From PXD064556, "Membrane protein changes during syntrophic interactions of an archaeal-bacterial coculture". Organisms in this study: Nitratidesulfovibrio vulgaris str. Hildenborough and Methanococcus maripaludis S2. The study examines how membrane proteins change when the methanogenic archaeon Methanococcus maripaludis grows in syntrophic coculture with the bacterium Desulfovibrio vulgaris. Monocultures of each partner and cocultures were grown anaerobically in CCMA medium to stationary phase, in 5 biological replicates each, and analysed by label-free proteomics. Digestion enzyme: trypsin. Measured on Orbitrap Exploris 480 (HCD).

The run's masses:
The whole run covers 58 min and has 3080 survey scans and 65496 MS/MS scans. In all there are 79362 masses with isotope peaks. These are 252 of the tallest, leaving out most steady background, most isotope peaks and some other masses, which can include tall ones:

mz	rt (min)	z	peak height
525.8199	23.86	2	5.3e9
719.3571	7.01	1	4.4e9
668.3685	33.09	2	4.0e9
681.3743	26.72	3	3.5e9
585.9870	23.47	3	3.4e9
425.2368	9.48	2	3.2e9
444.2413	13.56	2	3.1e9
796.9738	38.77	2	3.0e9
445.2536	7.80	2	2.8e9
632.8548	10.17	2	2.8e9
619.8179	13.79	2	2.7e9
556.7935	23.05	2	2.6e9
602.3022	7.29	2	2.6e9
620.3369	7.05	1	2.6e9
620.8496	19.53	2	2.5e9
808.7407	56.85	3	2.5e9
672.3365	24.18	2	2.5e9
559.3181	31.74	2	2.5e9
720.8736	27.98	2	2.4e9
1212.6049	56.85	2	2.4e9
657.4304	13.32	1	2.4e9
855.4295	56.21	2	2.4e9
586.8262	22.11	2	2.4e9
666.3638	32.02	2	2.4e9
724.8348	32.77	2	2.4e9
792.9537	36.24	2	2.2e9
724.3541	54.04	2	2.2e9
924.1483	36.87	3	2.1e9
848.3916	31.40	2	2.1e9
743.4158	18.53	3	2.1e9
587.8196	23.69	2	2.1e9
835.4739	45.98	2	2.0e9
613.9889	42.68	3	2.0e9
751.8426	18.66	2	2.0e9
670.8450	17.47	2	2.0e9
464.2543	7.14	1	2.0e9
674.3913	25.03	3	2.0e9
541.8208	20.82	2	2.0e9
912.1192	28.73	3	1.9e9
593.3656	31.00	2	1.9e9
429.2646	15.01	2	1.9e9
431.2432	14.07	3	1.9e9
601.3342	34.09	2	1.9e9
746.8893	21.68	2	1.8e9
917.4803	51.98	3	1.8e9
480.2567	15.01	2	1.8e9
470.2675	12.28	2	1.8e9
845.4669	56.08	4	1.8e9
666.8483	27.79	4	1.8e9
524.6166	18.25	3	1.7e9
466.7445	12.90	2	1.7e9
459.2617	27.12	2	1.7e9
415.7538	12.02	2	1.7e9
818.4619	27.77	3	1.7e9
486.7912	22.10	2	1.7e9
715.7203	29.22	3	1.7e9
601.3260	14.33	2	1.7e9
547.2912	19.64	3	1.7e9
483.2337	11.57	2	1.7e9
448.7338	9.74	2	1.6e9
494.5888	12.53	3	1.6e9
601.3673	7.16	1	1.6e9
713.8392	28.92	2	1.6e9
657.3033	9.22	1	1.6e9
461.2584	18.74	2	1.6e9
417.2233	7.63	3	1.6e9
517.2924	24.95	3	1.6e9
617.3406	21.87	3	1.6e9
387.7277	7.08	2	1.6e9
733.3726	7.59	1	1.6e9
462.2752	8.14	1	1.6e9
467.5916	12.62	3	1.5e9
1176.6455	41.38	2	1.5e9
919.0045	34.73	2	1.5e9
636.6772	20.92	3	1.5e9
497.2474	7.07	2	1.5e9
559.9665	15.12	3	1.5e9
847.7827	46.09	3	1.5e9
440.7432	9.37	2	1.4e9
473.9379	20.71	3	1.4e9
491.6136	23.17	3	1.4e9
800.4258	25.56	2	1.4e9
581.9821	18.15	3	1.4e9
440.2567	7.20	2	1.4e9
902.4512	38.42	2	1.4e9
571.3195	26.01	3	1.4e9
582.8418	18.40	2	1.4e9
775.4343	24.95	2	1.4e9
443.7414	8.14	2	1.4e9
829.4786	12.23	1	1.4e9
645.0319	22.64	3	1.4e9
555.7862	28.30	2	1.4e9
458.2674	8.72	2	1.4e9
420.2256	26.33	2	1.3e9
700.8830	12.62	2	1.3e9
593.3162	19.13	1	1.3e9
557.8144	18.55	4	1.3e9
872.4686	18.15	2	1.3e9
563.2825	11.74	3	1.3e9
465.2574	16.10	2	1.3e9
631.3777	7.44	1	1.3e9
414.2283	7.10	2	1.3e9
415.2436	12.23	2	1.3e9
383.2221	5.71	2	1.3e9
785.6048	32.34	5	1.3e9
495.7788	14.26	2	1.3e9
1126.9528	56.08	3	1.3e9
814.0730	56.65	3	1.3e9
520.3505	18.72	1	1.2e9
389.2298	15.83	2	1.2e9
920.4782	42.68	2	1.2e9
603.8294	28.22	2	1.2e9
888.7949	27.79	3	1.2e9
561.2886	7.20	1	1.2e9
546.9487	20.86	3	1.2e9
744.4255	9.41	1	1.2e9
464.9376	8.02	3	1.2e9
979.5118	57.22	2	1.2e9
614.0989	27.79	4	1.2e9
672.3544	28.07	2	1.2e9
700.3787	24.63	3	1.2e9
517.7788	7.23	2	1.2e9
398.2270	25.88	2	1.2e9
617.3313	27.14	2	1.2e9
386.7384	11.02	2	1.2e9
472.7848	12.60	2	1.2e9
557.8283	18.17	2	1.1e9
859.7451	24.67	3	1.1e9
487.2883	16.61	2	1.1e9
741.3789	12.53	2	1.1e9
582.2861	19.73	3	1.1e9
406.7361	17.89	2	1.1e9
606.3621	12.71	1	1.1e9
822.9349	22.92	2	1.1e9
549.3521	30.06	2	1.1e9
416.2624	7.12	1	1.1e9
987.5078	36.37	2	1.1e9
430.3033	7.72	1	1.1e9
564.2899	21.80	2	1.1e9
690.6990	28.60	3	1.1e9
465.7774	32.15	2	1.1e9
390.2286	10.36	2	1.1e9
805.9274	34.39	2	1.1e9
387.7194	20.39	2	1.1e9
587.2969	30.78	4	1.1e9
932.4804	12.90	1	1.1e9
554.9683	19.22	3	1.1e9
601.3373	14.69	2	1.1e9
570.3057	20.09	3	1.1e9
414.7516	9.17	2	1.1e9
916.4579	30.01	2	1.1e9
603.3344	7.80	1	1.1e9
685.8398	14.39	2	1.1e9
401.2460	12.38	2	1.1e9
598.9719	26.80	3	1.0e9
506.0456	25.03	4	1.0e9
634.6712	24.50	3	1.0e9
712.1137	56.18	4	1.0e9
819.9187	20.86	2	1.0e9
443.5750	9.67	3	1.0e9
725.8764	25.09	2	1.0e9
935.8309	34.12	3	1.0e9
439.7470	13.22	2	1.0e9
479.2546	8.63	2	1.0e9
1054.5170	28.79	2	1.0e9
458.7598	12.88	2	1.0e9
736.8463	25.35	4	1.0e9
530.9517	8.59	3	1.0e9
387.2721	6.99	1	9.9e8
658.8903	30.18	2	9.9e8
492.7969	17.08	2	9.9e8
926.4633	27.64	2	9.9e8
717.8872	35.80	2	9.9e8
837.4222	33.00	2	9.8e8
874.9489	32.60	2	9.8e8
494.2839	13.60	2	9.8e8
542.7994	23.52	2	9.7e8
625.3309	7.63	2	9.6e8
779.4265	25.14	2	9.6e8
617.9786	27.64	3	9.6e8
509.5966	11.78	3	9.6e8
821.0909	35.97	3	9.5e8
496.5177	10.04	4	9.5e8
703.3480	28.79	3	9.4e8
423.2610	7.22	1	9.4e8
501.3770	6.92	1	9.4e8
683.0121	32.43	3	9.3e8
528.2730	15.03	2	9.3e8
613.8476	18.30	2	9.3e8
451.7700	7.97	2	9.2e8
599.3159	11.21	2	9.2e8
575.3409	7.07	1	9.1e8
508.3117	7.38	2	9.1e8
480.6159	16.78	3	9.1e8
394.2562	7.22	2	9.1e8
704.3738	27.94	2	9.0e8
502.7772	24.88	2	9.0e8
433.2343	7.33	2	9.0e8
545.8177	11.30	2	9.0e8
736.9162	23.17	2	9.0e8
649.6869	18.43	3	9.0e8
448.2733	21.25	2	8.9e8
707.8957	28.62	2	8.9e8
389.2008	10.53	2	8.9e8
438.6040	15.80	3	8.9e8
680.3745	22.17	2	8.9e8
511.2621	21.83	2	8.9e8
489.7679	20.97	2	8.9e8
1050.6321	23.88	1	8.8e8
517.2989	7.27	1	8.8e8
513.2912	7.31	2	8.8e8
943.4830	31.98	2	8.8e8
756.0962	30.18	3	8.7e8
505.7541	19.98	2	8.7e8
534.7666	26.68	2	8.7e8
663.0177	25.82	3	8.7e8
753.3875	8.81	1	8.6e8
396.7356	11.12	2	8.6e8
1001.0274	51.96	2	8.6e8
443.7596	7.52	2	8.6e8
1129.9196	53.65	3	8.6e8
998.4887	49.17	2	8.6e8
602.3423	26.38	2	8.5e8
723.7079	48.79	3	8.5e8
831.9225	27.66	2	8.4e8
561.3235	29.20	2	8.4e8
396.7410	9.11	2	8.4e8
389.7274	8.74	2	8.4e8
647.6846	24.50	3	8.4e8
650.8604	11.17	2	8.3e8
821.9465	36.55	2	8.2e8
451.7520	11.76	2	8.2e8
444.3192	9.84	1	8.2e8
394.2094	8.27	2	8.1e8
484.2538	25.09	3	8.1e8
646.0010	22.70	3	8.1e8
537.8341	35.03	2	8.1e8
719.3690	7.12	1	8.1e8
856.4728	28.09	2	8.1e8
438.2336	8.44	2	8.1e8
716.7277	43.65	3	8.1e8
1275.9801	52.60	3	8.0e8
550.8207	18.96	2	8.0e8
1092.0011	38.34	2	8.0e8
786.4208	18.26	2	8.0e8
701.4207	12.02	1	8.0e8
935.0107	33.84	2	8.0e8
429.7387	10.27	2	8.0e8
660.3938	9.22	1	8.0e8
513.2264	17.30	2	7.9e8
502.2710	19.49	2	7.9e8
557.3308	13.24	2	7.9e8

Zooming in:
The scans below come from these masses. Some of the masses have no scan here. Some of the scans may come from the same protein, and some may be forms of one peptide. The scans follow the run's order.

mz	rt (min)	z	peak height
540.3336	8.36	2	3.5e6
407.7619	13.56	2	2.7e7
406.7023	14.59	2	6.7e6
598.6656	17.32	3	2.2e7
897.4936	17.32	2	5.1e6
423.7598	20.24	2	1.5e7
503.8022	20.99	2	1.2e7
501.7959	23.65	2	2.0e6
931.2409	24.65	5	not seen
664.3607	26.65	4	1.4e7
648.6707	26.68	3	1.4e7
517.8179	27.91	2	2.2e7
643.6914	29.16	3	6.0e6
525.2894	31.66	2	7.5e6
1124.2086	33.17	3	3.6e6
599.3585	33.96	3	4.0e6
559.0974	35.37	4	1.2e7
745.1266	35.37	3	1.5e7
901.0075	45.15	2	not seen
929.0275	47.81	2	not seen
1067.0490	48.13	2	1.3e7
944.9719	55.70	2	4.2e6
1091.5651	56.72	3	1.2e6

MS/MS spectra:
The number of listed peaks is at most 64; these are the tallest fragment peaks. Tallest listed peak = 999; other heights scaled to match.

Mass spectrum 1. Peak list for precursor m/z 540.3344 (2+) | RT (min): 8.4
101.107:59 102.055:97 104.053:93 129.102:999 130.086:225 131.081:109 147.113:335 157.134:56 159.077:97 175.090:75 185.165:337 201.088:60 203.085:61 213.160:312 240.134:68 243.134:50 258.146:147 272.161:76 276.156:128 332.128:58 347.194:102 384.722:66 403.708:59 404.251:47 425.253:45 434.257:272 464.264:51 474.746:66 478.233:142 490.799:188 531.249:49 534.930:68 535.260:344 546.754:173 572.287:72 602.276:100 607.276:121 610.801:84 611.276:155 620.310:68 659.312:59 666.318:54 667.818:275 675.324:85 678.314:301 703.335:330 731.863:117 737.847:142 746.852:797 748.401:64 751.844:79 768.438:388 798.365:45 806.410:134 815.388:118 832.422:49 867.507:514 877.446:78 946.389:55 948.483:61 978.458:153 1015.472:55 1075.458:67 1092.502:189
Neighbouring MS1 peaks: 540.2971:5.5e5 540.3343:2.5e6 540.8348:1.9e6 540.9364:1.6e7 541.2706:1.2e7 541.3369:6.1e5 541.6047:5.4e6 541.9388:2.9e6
Peak labels: 147.113 is y1, 276.156 is y2, 404.251 is y3, 768.438 is y7, 384.722 is y7^2, 867.507 is y8, 434.257 is y8^2, 490.799 is y9^2, 213.160 is b2, 129.102 is y1-18, 130.086 is y1-17, 258.146 is y2-18, 425.253 is y8-18^2, 185.165 is a2, 101.107 is K immonium, 102.055 is E immonium
Interpretation: VLVGGHIKEK
Assignment confidence: 99%
From: Pyruvate kinase (MMP1605, Q6LWU9)
Further peaks fit a co-eluting peptide: KSALENGDKAEMAEK (3+), giving 347.194 is y3, 478.233 is y4, 607.276 is y5, 678.314 is y6, 806.410 is y7, 815.388 is b8, 978.458 is y9, 1092.502 is y10

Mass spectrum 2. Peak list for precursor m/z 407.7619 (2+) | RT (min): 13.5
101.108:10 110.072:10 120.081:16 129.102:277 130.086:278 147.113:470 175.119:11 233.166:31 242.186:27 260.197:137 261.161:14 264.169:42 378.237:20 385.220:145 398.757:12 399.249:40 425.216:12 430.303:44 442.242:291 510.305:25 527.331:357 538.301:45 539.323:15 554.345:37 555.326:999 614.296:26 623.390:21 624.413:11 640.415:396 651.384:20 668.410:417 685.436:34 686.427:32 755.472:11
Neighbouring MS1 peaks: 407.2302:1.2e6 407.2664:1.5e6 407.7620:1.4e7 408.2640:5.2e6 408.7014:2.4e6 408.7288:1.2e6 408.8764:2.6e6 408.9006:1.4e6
Peak labels: 147.113 is y1, 260.197 is y2, 430.303 is y4, 385.220 is b3, 442.242 is b4, 555.326 is b5, 668.410 is b6, 129.102 is y1-18, 130.086 is y1-17, 242.186 is y2-18, 425.216 is b4-17, 538.301 is b5-17, 651.384 is b6-17, 527.331 is a5, 640.415 is a6, 398.757 is prec-18^2, 399.249 is prec-17^2, 101.108 is K immonium
Interpretation: RIDGIIK
Assignment confidence: 98%
From: Aspartate carbamoyltransferase regulatory chain (pyrI, Q6LY87)

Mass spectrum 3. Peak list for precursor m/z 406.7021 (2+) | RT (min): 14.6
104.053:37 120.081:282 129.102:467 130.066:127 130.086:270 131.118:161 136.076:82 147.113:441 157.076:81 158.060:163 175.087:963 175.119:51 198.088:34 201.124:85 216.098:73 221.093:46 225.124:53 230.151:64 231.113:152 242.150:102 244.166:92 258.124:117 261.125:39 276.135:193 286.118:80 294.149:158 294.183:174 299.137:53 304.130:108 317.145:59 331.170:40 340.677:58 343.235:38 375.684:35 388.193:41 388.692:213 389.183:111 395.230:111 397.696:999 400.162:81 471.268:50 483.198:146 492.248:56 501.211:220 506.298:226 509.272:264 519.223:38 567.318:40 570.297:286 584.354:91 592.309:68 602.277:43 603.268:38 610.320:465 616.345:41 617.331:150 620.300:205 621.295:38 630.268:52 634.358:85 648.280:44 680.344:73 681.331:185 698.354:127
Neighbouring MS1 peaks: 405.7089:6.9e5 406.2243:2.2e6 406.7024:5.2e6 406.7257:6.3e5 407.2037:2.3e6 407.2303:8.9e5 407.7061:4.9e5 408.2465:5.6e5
Peak labels: 147.113 is y1, 294.183 is y2, 395.230 is y3, 610.320 is y5, 519.223 is b5, 129.102 is y1-18, 130.086 is y1-17, 592.309 is y5-18, 400.162 is b4-18, 501.211 is b5-18, 648.280 is b6-18, 397.696 is prec-18^2, 198.088 is int. SQ-18, 216.098 is int. SQ, 299.137 is int. SQT-18, 317.145 is int. SQT, 104.053 is M immonium, 120.081 is F immonium
Interpretation: MASQTFK
Assignment confidence: 65%
From: Formylmethanofuran dehydrogenase subunit B (H0S71_07555, A0A8T3W962), if the peptide is right

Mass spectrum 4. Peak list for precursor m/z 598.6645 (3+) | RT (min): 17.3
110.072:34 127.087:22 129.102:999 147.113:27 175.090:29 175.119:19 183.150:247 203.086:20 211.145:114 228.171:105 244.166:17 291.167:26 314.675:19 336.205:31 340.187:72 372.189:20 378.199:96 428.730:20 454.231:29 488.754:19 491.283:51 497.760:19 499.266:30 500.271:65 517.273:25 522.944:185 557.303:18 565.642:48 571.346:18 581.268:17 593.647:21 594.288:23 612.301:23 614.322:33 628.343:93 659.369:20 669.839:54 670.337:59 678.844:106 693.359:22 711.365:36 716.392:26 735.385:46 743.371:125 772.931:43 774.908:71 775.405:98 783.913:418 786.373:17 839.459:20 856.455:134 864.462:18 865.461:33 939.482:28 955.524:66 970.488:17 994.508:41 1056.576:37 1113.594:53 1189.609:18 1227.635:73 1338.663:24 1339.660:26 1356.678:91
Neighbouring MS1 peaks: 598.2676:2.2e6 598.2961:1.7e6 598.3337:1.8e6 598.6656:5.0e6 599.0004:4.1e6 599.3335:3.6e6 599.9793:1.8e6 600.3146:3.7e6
Peak labels: 147.113 is y1, 291.167 is y3, 378.199 is y4, 491.283 is y5, 628.343 is y6, 314.675 is y6^2, 743.371 is y7, 372.189 is y7^2, 856.455 is y8, 428.730 is y8^2, 955.524 is y9, 1056.576 is y10, 1113.594 is y11, 557.303 is y11^2, 1227.635 is y12, 614.322 is y12^2, 1356.678 is y13, 678.844 is y13^2, 735.385 is y14^2, 783.913 is y15^2, 522.944 is y15^3, 565.642 is y16^3, 228.171 is b2, 839.459 is b8, 129.102 is y1-18, 1338.663 is y13-18, 1339.660 is y13-17, 669.839 is y13-18^2, 670.337 is y13-17^2, 774.908 is y15-18^2, 775.405 is y15-17^2, 211.145 is b2-17, 340.187 is int. PIE, 454.231 is int. PIEN, 612.301 is int. PIENGT, 110.072 is H immonium
Interpretation: VKPIENGTVIDHISGSK
Assignment confidence: 99%
From: Aspartate carbamoyltransferase regulatory chain (pyrI, Q6LY87)

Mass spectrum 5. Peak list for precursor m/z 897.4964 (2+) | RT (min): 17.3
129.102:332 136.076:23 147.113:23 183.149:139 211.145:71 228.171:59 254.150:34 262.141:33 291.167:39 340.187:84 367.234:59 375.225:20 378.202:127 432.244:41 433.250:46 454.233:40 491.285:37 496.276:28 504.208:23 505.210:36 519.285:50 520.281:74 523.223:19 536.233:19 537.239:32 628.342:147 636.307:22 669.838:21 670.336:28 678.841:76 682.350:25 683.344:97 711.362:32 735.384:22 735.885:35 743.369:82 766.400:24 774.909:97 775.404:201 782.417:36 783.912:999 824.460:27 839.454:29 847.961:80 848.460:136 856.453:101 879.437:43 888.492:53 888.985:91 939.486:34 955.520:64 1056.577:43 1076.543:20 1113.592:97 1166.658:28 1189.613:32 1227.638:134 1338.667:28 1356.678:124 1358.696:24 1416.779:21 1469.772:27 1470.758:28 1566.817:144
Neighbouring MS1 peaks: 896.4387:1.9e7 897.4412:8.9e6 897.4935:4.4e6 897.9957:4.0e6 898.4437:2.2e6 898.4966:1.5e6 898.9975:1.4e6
The same neutral mass as scan 4, at another charge and at about the same time. Shared peaks include scan 4's y9, y10, y11, y12, y13, y13^2, y14^2 and y15^2.
Peak labels: 147.113 is y1, 291.167 is y3, 378.202 is y4, 491.285 is y5, 628.342 is y6, 743.369 is y7, 856.453 is y8, 955.520 is y9, 1056.577 is y10, 1113.592 is y11, 1227.638 is y12, 1356.678 is y13, 678.841 is y13^2, 1469.772 is y14, 735.384 is y14^2, 1566.817 is y15, 783.912 is y15^2, 847.961 is y16^2, 228.171 is b2, 839.454 is b8, 1166.658 is b11, 1416.779 is b13, 129.102 is y1-18, 520.281 is y10-17^2, 1338.667 is y13-18, 669.838 is y13-18^2, 670.336 is y13-17^2, 774.909 is y15-18^2, 775.404 is y15-17^2, 211.145 is b2-17, 888.492 is prec-18^2, 888.985 is prec-17^2, 340.187 is int. PIE, 454.233 is int. PIEN, 735.885 is y14^2 13C, 848.460 is y16^2 13C
Interpretation: VKPIENGTVIDHISGSK
Assignment confidence: 99%
From: Aspartate carbamoyltransferase regulatory chain (pyrI, Q6LY87)

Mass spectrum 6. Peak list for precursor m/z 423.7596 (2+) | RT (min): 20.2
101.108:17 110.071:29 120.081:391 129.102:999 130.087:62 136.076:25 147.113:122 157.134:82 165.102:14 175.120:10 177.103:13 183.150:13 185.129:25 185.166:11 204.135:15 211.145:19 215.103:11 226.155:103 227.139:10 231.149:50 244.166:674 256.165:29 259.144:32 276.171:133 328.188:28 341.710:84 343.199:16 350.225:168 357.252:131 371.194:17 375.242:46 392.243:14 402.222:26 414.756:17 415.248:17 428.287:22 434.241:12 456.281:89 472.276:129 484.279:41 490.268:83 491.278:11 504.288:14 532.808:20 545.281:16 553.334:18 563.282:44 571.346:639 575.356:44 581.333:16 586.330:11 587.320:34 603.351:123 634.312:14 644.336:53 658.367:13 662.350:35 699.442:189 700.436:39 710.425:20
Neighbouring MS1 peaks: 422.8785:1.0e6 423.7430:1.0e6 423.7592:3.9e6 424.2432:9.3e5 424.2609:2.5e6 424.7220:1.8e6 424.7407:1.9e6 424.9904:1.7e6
Peak labels: 147.113 is y1, 244.166 is y2, 357.252 is y3, 472.276 is y4, 571.346 is y5, 699.442 is y6, 350.225 is y6^2, 276.171 is b2, 375.242 is b3, 490.268 is b4, 603.351 is b5, 129.102 is y1-18, 130.087 is y1-17, 226.155 is y2-18, 227.139 is y2-17, 553.334 is y5-18, 341.710 is y6-17^2, 259.144 is b2-17, 586.330 is b5-17, 575.356 is a5, 414.756 is prec-18^2, 415.248 is prec-17^2, 183.150 is int. IP-28, 211.145 is int. IP, 215.103 is int. VD, 328.188 is int. VDI, 343.199 is int. KVD, 456.281 is int. KVDI, 101.108 is K immonium, 120.081 is F immonium
Interpretation: FKVDIPK
Assignment confidence: 65%
Not ruled out: FKVDLPK (prob. 30%)
These differ only by I and L, which have the same mass.
From: Aspartate carbamoyltransferase regulatory chain (pyrI, Q6LY87)

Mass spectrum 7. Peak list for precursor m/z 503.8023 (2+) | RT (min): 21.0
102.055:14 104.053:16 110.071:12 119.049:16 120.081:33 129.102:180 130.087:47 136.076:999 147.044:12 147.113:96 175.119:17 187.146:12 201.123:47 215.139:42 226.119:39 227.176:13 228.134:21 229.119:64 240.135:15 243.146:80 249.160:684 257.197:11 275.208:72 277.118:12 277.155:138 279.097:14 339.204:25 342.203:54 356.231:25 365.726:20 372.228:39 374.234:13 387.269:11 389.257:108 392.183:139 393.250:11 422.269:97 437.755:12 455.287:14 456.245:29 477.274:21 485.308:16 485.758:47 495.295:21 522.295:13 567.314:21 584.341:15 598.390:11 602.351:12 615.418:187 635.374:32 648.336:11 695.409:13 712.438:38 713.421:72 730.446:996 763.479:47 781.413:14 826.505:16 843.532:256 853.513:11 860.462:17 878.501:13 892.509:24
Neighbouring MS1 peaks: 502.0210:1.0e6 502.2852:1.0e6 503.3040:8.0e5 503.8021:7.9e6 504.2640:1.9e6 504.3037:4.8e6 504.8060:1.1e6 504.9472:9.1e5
Peak labels: 147.113 is y1, 275.208 is y2, 615.418 is y5, 730.446 is y6, 365.726 is y6^2, 843.532 is y7, 422.269 is y7^2, 277.155 is b2, 392.183 is b3, 129.102 is y1-18, 130.087 is y1-17, 257.197 is y2-18, 372.228 is y3-17, 485.308 is y4-17, 598.390 is y5-17, 712.438 is y6-18, 713.421 is y6-17, 826.505 is y7-17, 249.160 is a2, 201.123 is int. LD-28, 227.176 is int. IL, 228.134 is int. LN, 229.119 is int. LD, 243.146 is int. NK, 342.203 is int. LDI, 356.231 is int. LNK, 455.287 is int. LDIL, 456.245 is int. DILN, 136.076 is Y immonium
Interpretation: YLDILNKK
Assignment confidence: 85%
From: Pyruvate kinase (MMP1605, Q6LWU9)

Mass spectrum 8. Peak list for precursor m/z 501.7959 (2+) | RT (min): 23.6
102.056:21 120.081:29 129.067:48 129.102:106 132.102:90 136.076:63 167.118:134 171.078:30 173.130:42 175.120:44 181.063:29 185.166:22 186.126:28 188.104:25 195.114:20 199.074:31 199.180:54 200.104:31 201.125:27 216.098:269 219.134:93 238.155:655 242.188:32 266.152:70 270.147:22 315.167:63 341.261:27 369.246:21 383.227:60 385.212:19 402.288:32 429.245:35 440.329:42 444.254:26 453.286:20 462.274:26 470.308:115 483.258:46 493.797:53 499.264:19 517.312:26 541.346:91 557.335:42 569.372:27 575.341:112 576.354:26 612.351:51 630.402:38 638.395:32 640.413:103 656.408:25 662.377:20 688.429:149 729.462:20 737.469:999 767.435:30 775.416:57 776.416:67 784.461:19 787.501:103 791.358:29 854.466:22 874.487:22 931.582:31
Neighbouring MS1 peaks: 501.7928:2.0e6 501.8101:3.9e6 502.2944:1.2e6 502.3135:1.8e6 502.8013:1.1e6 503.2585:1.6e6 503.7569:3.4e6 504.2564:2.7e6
Peak labels: 132.102 is y1, 219.134 is y2, 575.341 is y5, 688.429 is y6, 787.501 is y7, 216.098 is b2, 315.167 is b3, 784.461 is b7, 201.125 is y2-18, 557.335 is y5-18, 199.074 is b2-17, 638.395 is b6-17, 767.435 is b7-17, 854.466 is b8-17, 188.104 is a2, 102.056 is E immonium
Interpretation: TNVIKVESI
Assignment confidence: 99%
From: Pyruvate kinase (MMP1605, Q6LWU9)
Further peaks fit a co-eluting peptide: VRADGLYVLDVRK (3+), giving 499.264 is b5, 517.312 is y4, 612.351 is b6, 729.462 is y6, 775.416 is b7

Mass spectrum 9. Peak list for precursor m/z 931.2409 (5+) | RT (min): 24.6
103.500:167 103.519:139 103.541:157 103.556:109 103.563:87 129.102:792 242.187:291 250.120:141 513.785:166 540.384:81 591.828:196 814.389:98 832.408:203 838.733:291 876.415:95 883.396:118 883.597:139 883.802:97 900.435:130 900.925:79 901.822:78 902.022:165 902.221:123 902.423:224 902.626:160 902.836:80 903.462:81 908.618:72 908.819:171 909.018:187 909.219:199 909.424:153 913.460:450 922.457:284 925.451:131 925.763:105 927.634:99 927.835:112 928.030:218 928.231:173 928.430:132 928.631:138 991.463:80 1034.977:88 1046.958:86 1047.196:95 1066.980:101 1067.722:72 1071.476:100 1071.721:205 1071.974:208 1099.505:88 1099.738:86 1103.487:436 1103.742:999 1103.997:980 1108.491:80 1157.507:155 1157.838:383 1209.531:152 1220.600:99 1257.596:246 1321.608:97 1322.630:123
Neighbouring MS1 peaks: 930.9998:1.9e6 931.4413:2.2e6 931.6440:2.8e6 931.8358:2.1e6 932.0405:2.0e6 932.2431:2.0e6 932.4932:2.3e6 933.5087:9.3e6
Peak labels: nothing assigned
Interpretation: none found

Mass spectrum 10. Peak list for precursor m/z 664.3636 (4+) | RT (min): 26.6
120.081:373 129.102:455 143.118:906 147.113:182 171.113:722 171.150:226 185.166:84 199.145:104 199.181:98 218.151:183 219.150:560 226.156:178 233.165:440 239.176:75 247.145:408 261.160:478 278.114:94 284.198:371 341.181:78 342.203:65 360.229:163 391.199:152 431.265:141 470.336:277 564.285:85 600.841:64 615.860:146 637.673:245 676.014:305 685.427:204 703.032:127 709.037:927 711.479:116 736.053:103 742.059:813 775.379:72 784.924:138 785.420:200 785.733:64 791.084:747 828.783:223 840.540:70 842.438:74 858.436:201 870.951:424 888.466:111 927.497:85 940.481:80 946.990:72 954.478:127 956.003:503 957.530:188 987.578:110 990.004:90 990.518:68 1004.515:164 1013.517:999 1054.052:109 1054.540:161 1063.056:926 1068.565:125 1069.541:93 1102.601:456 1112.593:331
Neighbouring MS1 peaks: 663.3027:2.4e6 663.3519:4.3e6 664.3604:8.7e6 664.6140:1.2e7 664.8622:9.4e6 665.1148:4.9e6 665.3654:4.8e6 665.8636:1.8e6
Peak labels: nothing assigned
Interpretation: none found

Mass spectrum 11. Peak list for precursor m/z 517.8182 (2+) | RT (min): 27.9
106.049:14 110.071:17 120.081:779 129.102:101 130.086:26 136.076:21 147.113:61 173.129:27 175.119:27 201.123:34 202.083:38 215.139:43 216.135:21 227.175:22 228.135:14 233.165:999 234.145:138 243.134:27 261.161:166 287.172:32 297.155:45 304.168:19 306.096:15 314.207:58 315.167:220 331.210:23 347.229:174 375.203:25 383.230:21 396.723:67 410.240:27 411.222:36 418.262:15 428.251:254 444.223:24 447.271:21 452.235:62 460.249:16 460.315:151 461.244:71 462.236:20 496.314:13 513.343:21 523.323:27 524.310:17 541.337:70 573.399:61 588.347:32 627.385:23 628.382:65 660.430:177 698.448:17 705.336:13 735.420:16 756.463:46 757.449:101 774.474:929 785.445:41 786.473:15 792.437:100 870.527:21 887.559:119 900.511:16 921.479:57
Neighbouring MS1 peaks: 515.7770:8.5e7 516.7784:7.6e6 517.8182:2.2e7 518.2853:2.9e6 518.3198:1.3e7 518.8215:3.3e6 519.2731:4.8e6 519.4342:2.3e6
Peak labels: 147.113 is y1, 234.145 is y2, 347.229 is y3, 460.315 is y4, 573.399 is y5, 660.430 is y6, 774.474 is y7, 887.559 is y8, 261.161 is b2, 375.203 is b3, 462.236 is b4, 129.102 is y1-18, 130.086 is y1-17, 216.135 is y2-18, 756.463 is y7-18, 757.449 is y7-17, 870.527 is y8-17, 444.223 is b4-18, 233.165 is a2, 173.129 is int. SI-28, 201.123 is int. SI, 202.083 is int. NS, 227.175 is int. II, 228.135 is int. IN, 297.155 is int. INS-18, 314.207 is int. SII, 315.167 is int. INS, 428.251 is int. INSI, 120.081 is F immonium
Interpretation: FINSIIISK
Assignment confidence: 99%
From: Aspartate carbamoyltransferase regulatory chain (pyrI, Q6LY87)

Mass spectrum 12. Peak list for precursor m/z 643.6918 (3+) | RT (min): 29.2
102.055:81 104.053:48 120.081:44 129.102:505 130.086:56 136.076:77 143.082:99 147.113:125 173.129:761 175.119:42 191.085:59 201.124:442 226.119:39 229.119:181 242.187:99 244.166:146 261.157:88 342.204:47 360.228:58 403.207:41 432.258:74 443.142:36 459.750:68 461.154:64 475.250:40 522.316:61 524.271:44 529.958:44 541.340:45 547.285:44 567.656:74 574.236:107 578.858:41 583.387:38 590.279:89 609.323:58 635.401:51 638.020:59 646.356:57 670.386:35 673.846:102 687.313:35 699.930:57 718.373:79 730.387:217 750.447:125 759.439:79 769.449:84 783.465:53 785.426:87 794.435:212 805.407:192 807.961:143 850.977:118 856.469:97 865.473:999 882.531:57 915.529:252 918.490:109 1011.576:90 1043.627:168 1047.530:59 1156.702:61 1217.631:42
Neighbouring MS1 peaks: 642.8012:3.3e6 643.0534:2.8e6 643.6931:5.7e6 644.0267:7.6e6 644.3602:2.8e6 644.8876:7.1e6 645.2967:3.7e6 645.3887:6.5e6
Peak labels: 147.113 is y1, 261.157 is y2, 360.228 is y3, 475.250 is y4, 590.279 is y5, 718.373 is y6, 805.407 is y7, 403.207 is y7^2, 918.490 is y8, 459.750 is y8^2, 1047.530 is y9, 524.271 is y9^2, 1217.631 is y11, 609.323 is y11^2, 673.846 is y12^2, 730.387 is y13^2, 794.435 is y14^2, 529.958 is y14^3, 850.977 is y15^2, 567.656 is y15^3, 229.119 is b2, 342.204 is b3, 583.387 is b5, 769.449 is b7, 882.531 is b8, 1011.576 is b9, 785.426 is b14^2, 129.102 is y1-18, 130.086 is y1-17, 201.124 is a2, 638.020 is prec-17^3, 102.055 is E immonium
Interpretation: DILKIEGLELSKDDVNK
Assignment confidence: 99%
From: Aspartate carbamoyltransferase regulatory chain (pyrI, Q6LY87)

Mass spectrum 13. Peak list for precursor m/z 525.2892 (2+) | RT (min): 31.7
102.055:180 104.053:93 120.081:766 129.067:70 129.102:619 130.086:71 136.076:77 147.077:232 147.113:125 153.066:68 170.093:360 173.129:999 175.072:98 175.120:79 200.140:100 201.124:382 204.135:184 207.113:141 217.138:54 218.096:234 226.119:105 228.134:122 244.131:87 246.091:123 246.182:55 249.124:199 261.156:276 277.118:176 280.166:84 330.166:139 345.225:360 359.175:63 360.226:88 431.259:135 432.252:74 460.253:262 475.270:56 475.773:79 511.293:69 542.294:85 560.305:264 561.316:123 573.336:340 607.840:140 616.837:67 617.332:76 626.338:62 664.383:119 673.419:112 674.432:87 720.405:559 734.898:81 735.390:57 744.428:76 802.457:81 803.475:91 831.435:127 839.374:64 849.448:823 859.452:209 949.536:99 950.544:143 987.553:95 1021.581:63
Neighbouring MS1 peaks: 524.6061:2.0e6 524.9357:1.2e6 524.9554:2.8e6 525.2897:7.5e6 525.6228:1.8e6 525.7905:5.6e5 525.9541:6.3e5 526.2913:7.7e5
Peak labels: 175.120 is y1, 345.225 is y3, 460.253 is y4, 573.336 is y5, 720.405 is y6, 849.448 is y7, 201.124 is b2, 330.166 is b3, 831.435 is y7-18, 173.129 is a2, 249.124 is int. EF-28, 277.118 is int. EF, 102.055 is E immonium, 120.081 is F immonium
Interpretation: SLEFIDGIR
Assignment confidence: 99%
From: Pyruvate kinase (MMP1605, Q6LWU9)

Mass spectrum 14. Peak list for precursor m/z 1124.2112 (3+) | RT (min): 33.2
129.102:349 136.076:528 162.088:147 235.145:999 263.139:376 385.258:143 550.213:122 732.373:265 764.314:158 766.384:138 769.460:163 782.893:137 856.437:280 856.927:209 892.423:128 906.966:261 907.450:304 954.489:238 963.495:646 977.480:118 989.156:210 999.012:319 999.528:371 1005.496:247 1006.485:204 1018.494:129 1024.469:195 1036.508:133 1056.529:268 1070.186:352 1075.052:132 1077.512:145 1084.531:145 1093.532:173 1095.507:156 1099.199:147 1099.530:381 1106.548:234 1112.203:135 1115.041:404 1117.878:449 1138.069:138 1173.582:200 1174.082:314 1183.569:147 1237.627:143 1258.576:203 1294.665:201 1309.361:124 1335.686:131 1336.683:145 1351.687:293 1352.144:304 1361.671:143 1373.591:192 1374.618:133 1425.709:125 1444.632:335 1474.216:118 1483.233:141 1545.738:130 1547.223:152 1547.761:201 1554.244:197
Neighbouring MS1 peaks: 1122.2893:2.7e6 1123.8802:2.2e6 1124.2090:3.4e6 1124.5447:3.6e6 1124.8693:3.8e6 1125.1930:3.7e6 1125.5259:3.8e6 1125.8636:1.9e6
Peak labels: nothing assigned
Interpretation: unassigned

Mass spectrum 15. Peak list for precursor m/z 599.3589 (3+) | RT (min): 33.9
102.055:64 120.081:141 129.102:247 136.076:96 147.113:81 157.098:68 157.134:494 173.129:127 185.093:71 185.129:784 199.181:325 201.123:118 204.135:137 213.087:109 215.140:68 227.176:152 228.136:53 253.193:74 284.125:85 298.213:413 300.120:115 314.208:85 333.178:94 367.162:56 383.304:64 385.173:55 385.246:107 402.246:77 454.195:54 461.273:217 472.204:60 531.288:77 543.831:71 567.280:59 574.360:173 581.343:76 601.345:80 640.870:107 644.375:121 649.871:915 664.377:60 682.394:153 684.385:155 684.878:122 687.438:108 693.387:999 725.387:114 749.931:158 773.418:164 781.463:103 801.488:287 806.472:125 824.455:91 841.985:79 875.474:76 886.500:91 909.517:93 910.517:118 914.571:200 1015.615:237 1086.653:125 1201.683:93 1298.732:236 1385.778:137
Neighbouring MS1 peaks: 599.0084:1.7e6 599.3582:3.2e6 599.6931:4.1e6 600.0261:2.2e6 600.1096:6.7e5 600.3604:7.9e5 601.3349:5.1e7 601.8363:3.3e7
Peak labels: 147.113 is y1, 204.135 is y2, 333.178 is y3, 461.273 is y4, 574.360 is y5, 687.438 is y6, 801.488 is y7, 914.571 is y8, 1015.615 is y9, 1086.653 is y10, 543.831 is y10^2, 1201.683 is y11, 601.345 is y11^2, 1298.732 is y12, 649.871 is y12^2, 1385.778 is y13, 693.387 is y13^2, 749.931 is y14^2, 806.472 is y15^2, 841.985 is y16^2, 185.129 is b2, 298.213 is b3, 129.102 is y1-18, 640.870 is y12-18^2, 684.385 is y13-18^2, 684.878 is y13-17^2, 157.134 is a2, 157.098 is int. SP-28, 173.129 is int. IS-28, 185.093 is int. SP, 199.181 is int. LI-28, 201.123 is int. IS, 213.087 is int. PD, 215.140 is int. TI, 227.176 is int. LI, 228.136 is int. IN, 284.125 is int. PDA, 300.120 is int. SPD, 314.208 is int. LIS, 385.173 is int. PDAT, 385.246 is int. ALIS, 102.055 is E immonium
Interpretation: IALISPDATINIIKEGK
Assignment confidence: 99%
From: Aspartate carbamoyltransferase regulatory chain (pyrI, Q6LY87)

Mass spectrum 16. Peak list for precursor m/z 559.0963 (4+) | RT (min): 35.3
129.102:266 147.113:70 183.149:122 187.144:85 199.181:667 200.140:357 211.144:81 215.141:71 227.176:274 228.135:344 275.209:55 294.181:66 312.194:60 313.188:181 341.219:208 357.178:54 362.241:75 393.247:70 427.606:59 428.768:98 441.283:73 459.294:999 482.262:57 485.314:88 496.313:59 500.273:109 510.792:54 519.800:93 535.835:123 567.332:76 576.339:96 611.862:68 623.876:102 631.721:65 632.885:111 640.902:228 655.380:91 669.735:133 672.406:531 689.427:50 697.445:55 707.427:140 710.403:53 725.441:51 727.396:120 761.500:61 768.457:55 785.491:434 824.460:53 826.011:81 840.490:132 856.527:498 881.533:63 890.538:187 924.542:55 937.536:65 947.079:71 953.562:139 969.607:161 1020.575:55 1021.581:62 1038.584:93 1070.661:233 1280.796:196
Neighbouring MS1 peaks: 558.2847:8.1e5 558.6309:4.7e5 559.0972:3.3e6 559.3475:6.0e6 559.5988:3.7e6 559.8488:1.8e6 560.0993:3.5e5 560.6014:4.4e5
Peak labels: 147.113 is y1, 275.209 is y2, 362.241 is y3, 459.294 is y4, 672.406 is y6, 785.491 is y7, 393.247 is y7^2, 856.527 is y8, 428.768 is y8^2, 969.607 is y9, 485.314 is y9^2, 1070.661 is y10, 535.835 is y10^2, 1280.796 is y12, 640.902 is y12^2, 427.606 is y12^3, 697.445 is y13^2, 761.500 is y14^2, 826.011 is y15^2, 890.538 is y16^2, 947.079 is y17^2, 631.721 is y17^3, 669.735 is y18^3, 707.427 is y19^3, 227.176 is b2, 341.219 is b3, 840.490 is b7, 953.562 is b8, 632.885 is b11^2, 689.427 is b12^2, 129.102 is y1-18, 441.283 is y4-18, 655.380 is y6-17, 768.457 is y7-17, 881.533 is y16-18^2, 623.876 is b11-18^2, 199.181 is a2, 183.149 is int. LP-28, 187.144 is int. IT-28, 200.140 is int. LN-28, 211.144 is int. LP, 215.141 is int. IT, 228.135 is int. LN, 294.181 is int. PIT-18, 312.194 is int. PIT, 313.188 is int. PSK, 357.178 is int. NIE, 496.313 is int. PITLA, 500.273 is int. IEEK
Interpretation: ILNIEEKLPITLALNVPSKK
Assignment confidence: 99%
From: Aspartate carbamoyltransferase regulatory chain (pyrI, Q6LY87)

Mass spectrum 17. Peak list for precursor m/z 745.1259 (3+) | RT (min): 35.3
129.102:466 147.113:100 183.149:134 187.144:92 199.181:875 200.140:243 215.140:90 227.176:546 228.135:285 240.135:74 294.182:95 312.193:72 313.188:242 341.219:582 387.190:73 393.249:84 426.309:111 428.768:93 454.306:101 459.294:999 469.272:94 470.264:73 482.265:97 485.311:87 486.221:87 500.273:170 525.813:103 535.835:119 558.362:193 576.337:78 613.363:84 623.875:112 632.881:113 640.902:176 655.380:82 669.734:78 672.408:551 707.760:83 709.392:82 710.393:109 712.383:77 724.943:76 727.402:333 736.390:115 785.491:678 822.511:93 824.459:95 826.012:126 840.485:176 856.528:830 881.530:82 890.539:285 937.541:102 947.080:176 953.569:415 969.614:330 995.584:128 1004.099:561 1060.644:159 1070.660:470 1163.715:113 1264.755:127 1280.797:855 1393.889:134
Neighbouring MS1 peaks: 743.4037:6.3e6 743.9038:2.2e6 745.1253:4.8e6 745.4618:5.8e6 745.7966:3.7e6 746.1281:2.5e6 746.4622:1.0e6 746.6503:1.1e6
The same neutral mass as scan 16, in a different charge state and at about the same time. Shared peaks include scan 16's y10, y10^2, y12, y12^2, y15^2, y16^2, y17^2 and y18^3.
Peak labels: 147.113 is y1, 459.294 is y4, 558.362 is y5, 672.408 is y6, 785.491 is y7, 393.249 is y7^2, 856.528 is y8, 428.768 is y8^2, 969.614 is y9, 485.311 is y9^2, 1070.660 is y10, 535.835 is y10^2, 1280.797 is y12, 640.902 is y12^2, 1393.889 is y13, 826.012 is y15^2, 890.539 is y16^2, 947.080 is y17^2, 1004.099 is y18^2, 669.734 is y18^3, 1060.644 is y19^2, 227.176 is b2, 341.219 is b3, 454.306 is b4, 712.383 is b6, 840.485 is b7, 953.569 is b8, 525.813 is b9^2, 1163.715 is b10, 1264.755 is b11, 632.881 is b11^2, 724.943 is b13^2, 129.102 is y1-18, 655.380 is y6-17, 881.530 is y16-18^2, 995.584 is y18-17^2, 623.875 is b11-18^2, 199.181 is a2, 426.309 is a4, 187.144 is int. IT-28, 200.140 is int. LN-28, 215.140 is int. IT, 228.135 is int. LN, 294.182 is int. PIT-18, 312.193 is int. PIT, 313.188 is int. PSK, 387.190 is int. EEK, 470.264 is int. LNIE, 486.221 is int. NIEE, 500.273 is int. IEEK
Interpretation: ILNIEEKLPITLALNVPSKK
Assignment confidence: 99%
From: Aspartate carbamoyltransferase regulatory chain (pyrI, Q6LY87)

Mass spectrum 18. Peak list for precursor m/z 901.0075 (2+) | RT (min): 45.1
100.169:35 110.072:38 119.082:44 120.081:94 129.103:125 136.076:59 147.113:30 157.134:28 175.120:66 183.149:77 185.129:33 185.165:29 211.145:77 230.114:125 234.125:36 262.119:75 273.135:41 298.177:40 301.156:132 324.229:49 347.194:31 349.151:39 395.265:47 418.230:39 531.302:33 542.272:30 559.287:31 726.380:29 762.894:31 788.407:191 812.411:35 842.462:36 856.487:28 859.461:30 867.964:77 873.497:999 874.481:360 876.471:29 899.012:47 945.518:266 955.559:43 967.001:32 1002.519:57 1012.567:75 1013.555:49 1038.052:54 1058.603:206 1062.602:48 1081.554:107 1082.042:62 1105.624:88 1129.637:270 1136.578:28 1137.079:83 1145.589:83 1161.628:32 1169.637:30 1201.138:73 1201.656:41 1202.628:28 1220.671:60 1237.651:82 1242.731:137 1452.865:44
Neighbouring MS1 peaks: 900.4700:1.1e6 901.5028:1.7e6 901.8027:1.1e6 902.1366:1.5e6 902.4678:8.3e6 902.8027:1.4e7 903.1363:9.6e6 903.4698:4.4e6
Peak labels: 175.120 is y1, 874.481 is y7, 945.518 is y8, 1058.603 is y9, 1129.637 is y10, 1242.731 is y11, 1452.865 is y13, 262.119 is b2, 349.151 is b3, 559.287 is b5, 856.487 is b8, 726.380 is b7-17, 234.125 is a2, 298.177 is int. SPI, 324.229 is int. PII, 395.265 is int. PIIA, 120.081 is F immonium
Interpretation: FNSPIIALAPENIVFR
Assignment confidence: 99%
From: Pyruvate kinase (MMP1605, Q6LWU9)

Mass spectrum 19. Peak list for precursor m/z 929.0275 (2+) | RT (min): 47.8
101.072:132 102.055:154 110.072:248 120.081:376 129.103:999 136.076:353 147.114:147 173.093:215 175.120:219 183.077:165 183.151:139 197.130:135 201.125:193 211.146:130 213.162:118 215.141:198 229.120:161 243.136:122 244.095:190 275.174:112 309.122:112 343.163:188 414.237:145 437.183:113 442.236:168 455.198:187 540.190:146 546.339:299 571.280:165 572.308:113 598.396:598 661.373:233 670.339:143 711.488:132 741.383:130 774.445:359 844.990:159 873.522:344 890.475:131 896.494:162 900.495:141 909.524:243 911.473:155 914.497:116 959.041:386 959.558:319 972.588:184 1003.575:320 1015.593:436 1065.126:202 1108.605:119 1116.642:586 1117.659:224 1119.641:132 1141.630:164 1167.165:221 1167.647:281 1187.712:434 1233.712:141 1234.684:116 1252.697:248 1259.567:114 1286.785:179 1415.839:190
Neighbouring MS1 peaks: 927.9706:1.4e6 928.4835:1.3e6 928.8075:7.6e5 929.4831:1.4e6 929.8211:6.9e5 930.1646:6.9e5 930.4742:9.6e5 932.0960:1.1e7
Peak labels: 147.114 is y1, 275.174 is y2, 598.396 is y5, 711.488 is y6, 1003.575 is y8, 1187.712 is y10, 1286.785 is y11, 1415.839 is y12, 900.495 is y16^2, 343.163 is b4, 442.236 is b5, 571.280 is b6, 670.339 is b7, 741.383 is b8, 129.103 is y1-18, 414.237 is a5, 101.072 is Q immonium, 102.055 is E immonium, 136.076 is Y immonium
Interpretation: GDLGVEVAIEYLPIIQK
Assignment confidence: 99%
From: Pyruvate kinase (MMP1605, Q6LWU9)

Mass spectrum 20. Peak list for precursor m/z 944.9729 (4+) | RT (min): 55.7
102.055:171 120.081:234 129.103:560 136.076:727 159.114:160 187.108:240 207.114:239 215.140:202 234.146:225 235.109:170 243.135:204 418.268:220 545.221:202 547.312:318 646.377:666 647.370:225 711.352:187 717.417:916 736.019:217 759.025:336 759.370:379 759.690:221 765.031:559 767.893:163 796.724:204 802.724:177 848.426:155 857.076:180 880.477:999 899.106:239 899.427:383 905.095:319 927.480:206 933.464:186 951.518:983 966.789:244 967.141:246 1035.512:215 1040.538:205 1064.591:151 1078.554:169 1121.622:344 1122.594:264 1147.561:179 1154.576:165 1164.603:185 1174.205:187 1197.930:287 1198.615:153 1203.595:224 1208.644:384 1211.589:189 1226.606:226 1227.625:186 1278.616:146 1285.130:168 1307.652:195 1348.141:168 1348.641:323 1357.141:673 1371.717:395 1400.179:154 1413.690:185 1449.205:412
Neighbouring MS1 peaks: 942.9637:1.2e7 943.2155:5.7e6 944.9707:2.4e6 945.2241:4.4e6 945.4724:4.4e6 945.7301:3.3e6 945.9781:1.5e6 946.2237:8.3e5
Peak labels: 234.146 is y2, 418.268 is y4, 547.312 is y5, 646.377 is y6, 717.417 is y7, 880.477 is y8, 951.518 is y9, 1064.591 is y10, 1121.622 is y11, 1208.644 is y12, 1371.717 is y13, 1040.538 is y27^3, 1154.576 is y30^3, 1226.606 is y32^3, 187.108 is b2, 545.221 is b5, 1164.603 is b10, 711.352 is b12^2, 767.893 is b13^2, 736.019 is b18^3, 765.031 is b19^3, 1203.595 is b20^2, 802.724 is b20^3, 1285.130 is b21^2, 857.076 is b21^3, 1357.141 is b23^2, 905.095 is b23^3, 1413.690 is b24^2, 1449.205 is b25^2, 129.103 is y1-18, 1147.561 is b10-17, 759.370 is b13-17^2, 1348.141 is b23-18^2, 1348.641 is b23-17^2, 159.114 is a2, 207.114 is int. AY-28, 215.140 is int. EI-28, 235.109 is int. AY, 243.135 is int. EI, 102.055 is E immonium, 120.081 is F immonium, 136.076 is Y immonium
Interpretation: VSENDISKYKQEIEFEEHSIYSGIAYAVEALSK
Assignment confidence: 95%
From: Pyruvate kinase (MMP1605, Q6LWU9)

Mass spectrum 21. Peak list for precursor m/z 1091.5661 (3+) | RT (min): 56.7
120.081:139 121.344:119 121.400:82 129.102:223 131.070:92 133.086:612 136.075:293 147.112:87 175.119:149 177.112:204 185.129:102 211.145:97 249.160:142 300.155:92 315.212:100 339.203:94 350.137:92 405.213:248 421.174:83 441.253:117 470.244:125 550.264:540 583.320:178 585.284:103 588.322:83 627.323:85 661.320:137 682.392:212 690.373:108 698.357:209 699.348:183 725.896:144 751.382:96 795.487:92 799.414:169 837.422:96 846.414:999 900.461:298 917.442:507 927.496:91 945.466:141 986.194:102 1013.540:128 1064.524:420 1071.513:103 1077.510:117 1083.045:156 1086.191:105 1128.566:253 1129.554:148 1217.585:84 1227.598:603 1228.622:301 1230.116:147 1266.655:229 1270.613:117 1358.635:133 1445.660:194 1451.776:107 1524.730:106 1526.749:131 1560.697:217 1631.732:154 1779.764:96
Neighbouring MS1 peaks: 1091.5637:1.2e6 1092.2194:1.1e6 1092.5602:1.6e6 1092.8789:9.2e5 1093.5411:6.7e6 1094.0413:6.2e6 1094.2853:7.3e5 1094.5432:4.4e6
Peak labels: nothing assigned
Interpretation: unidentified

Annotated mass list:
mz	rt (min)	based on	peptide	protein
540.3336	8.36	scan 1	VLVGGHIKEK	Pyruvate kinase (Q6LWU9)
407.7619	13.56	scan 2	RIDGIIK	pyrI
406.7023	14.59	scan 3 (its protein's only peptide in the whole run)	MASQTFK (uncertain)	Formylmethanofuran dehydrogenase subunit B (A0A8T3W962), if the peptide is right (rests on one peptide)
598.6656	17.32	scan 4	VKPIENGTVIDHISGSK	pyrI
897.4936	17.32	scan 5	VKPIENGTVIDHISGSK	pyrI
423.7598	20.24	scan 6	FKVDIPK (I or L uncertain)	pyrI
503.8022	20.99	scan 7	YLDILNKK	Pyruvate kinase (Q6LWU9)
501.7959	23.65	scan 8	TNVIKVESI	Pyruvate kinase (Q6LWU9)
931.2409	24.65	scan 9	unknown	-
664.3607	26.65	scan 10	unknown	-
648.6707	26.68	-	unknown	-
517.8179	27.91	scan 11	FINSIIISK	pyrI
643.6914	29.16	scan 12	DILKIEGLELSKDDVNK	pyrI
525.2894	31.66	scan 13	SLEFIDGIR	Pyruvate kinase (Q6LWU9)
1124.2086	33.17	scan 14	unknown	-
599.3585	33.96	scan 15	IALISPDATINIIKEGK	pyrI
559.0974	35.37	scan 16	ILNIEEKLPITLALNVPSKK	pyrI
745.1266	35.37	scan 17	ILNIEEKLPITLALNVPSKK	pyrI
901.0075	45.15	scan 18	FNSPIIALAPENIVFR	Pyruvate kinase (Q6LWU9)
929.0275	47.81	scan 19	GDLGVEVAIEYLPIIQK	Pyruvate kinase (Q6LWU9)
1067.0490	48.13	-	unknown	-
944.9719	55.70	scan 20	VSENDISKYKQEIEFEEHSIYSGIAYAVEALSK	Pyruvate kinase (Q6LWU9)
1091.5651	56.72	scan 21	unknown	-

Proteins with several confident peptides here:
- Scans 1, 7, 8, 13, 18, 19 and 20: 7 peptides of Pyruvate kinase (MMP1605, Q6LWU9). These scans cover residues 28-36, 50-57, 129-138, 226-242, 315-347, 372-387 and 439-447 of its 447 residues.
- Scans 2, 4, 5, 6, 11, 12, 15, 16 and 17: 7 peptides of Aspartate carbamoyltransferase regulatory chain (pyrI, Q6LY87). These scans cover residues 7-23, 30-49, 54-87, 92-105 and 140-148 of its 148 residues.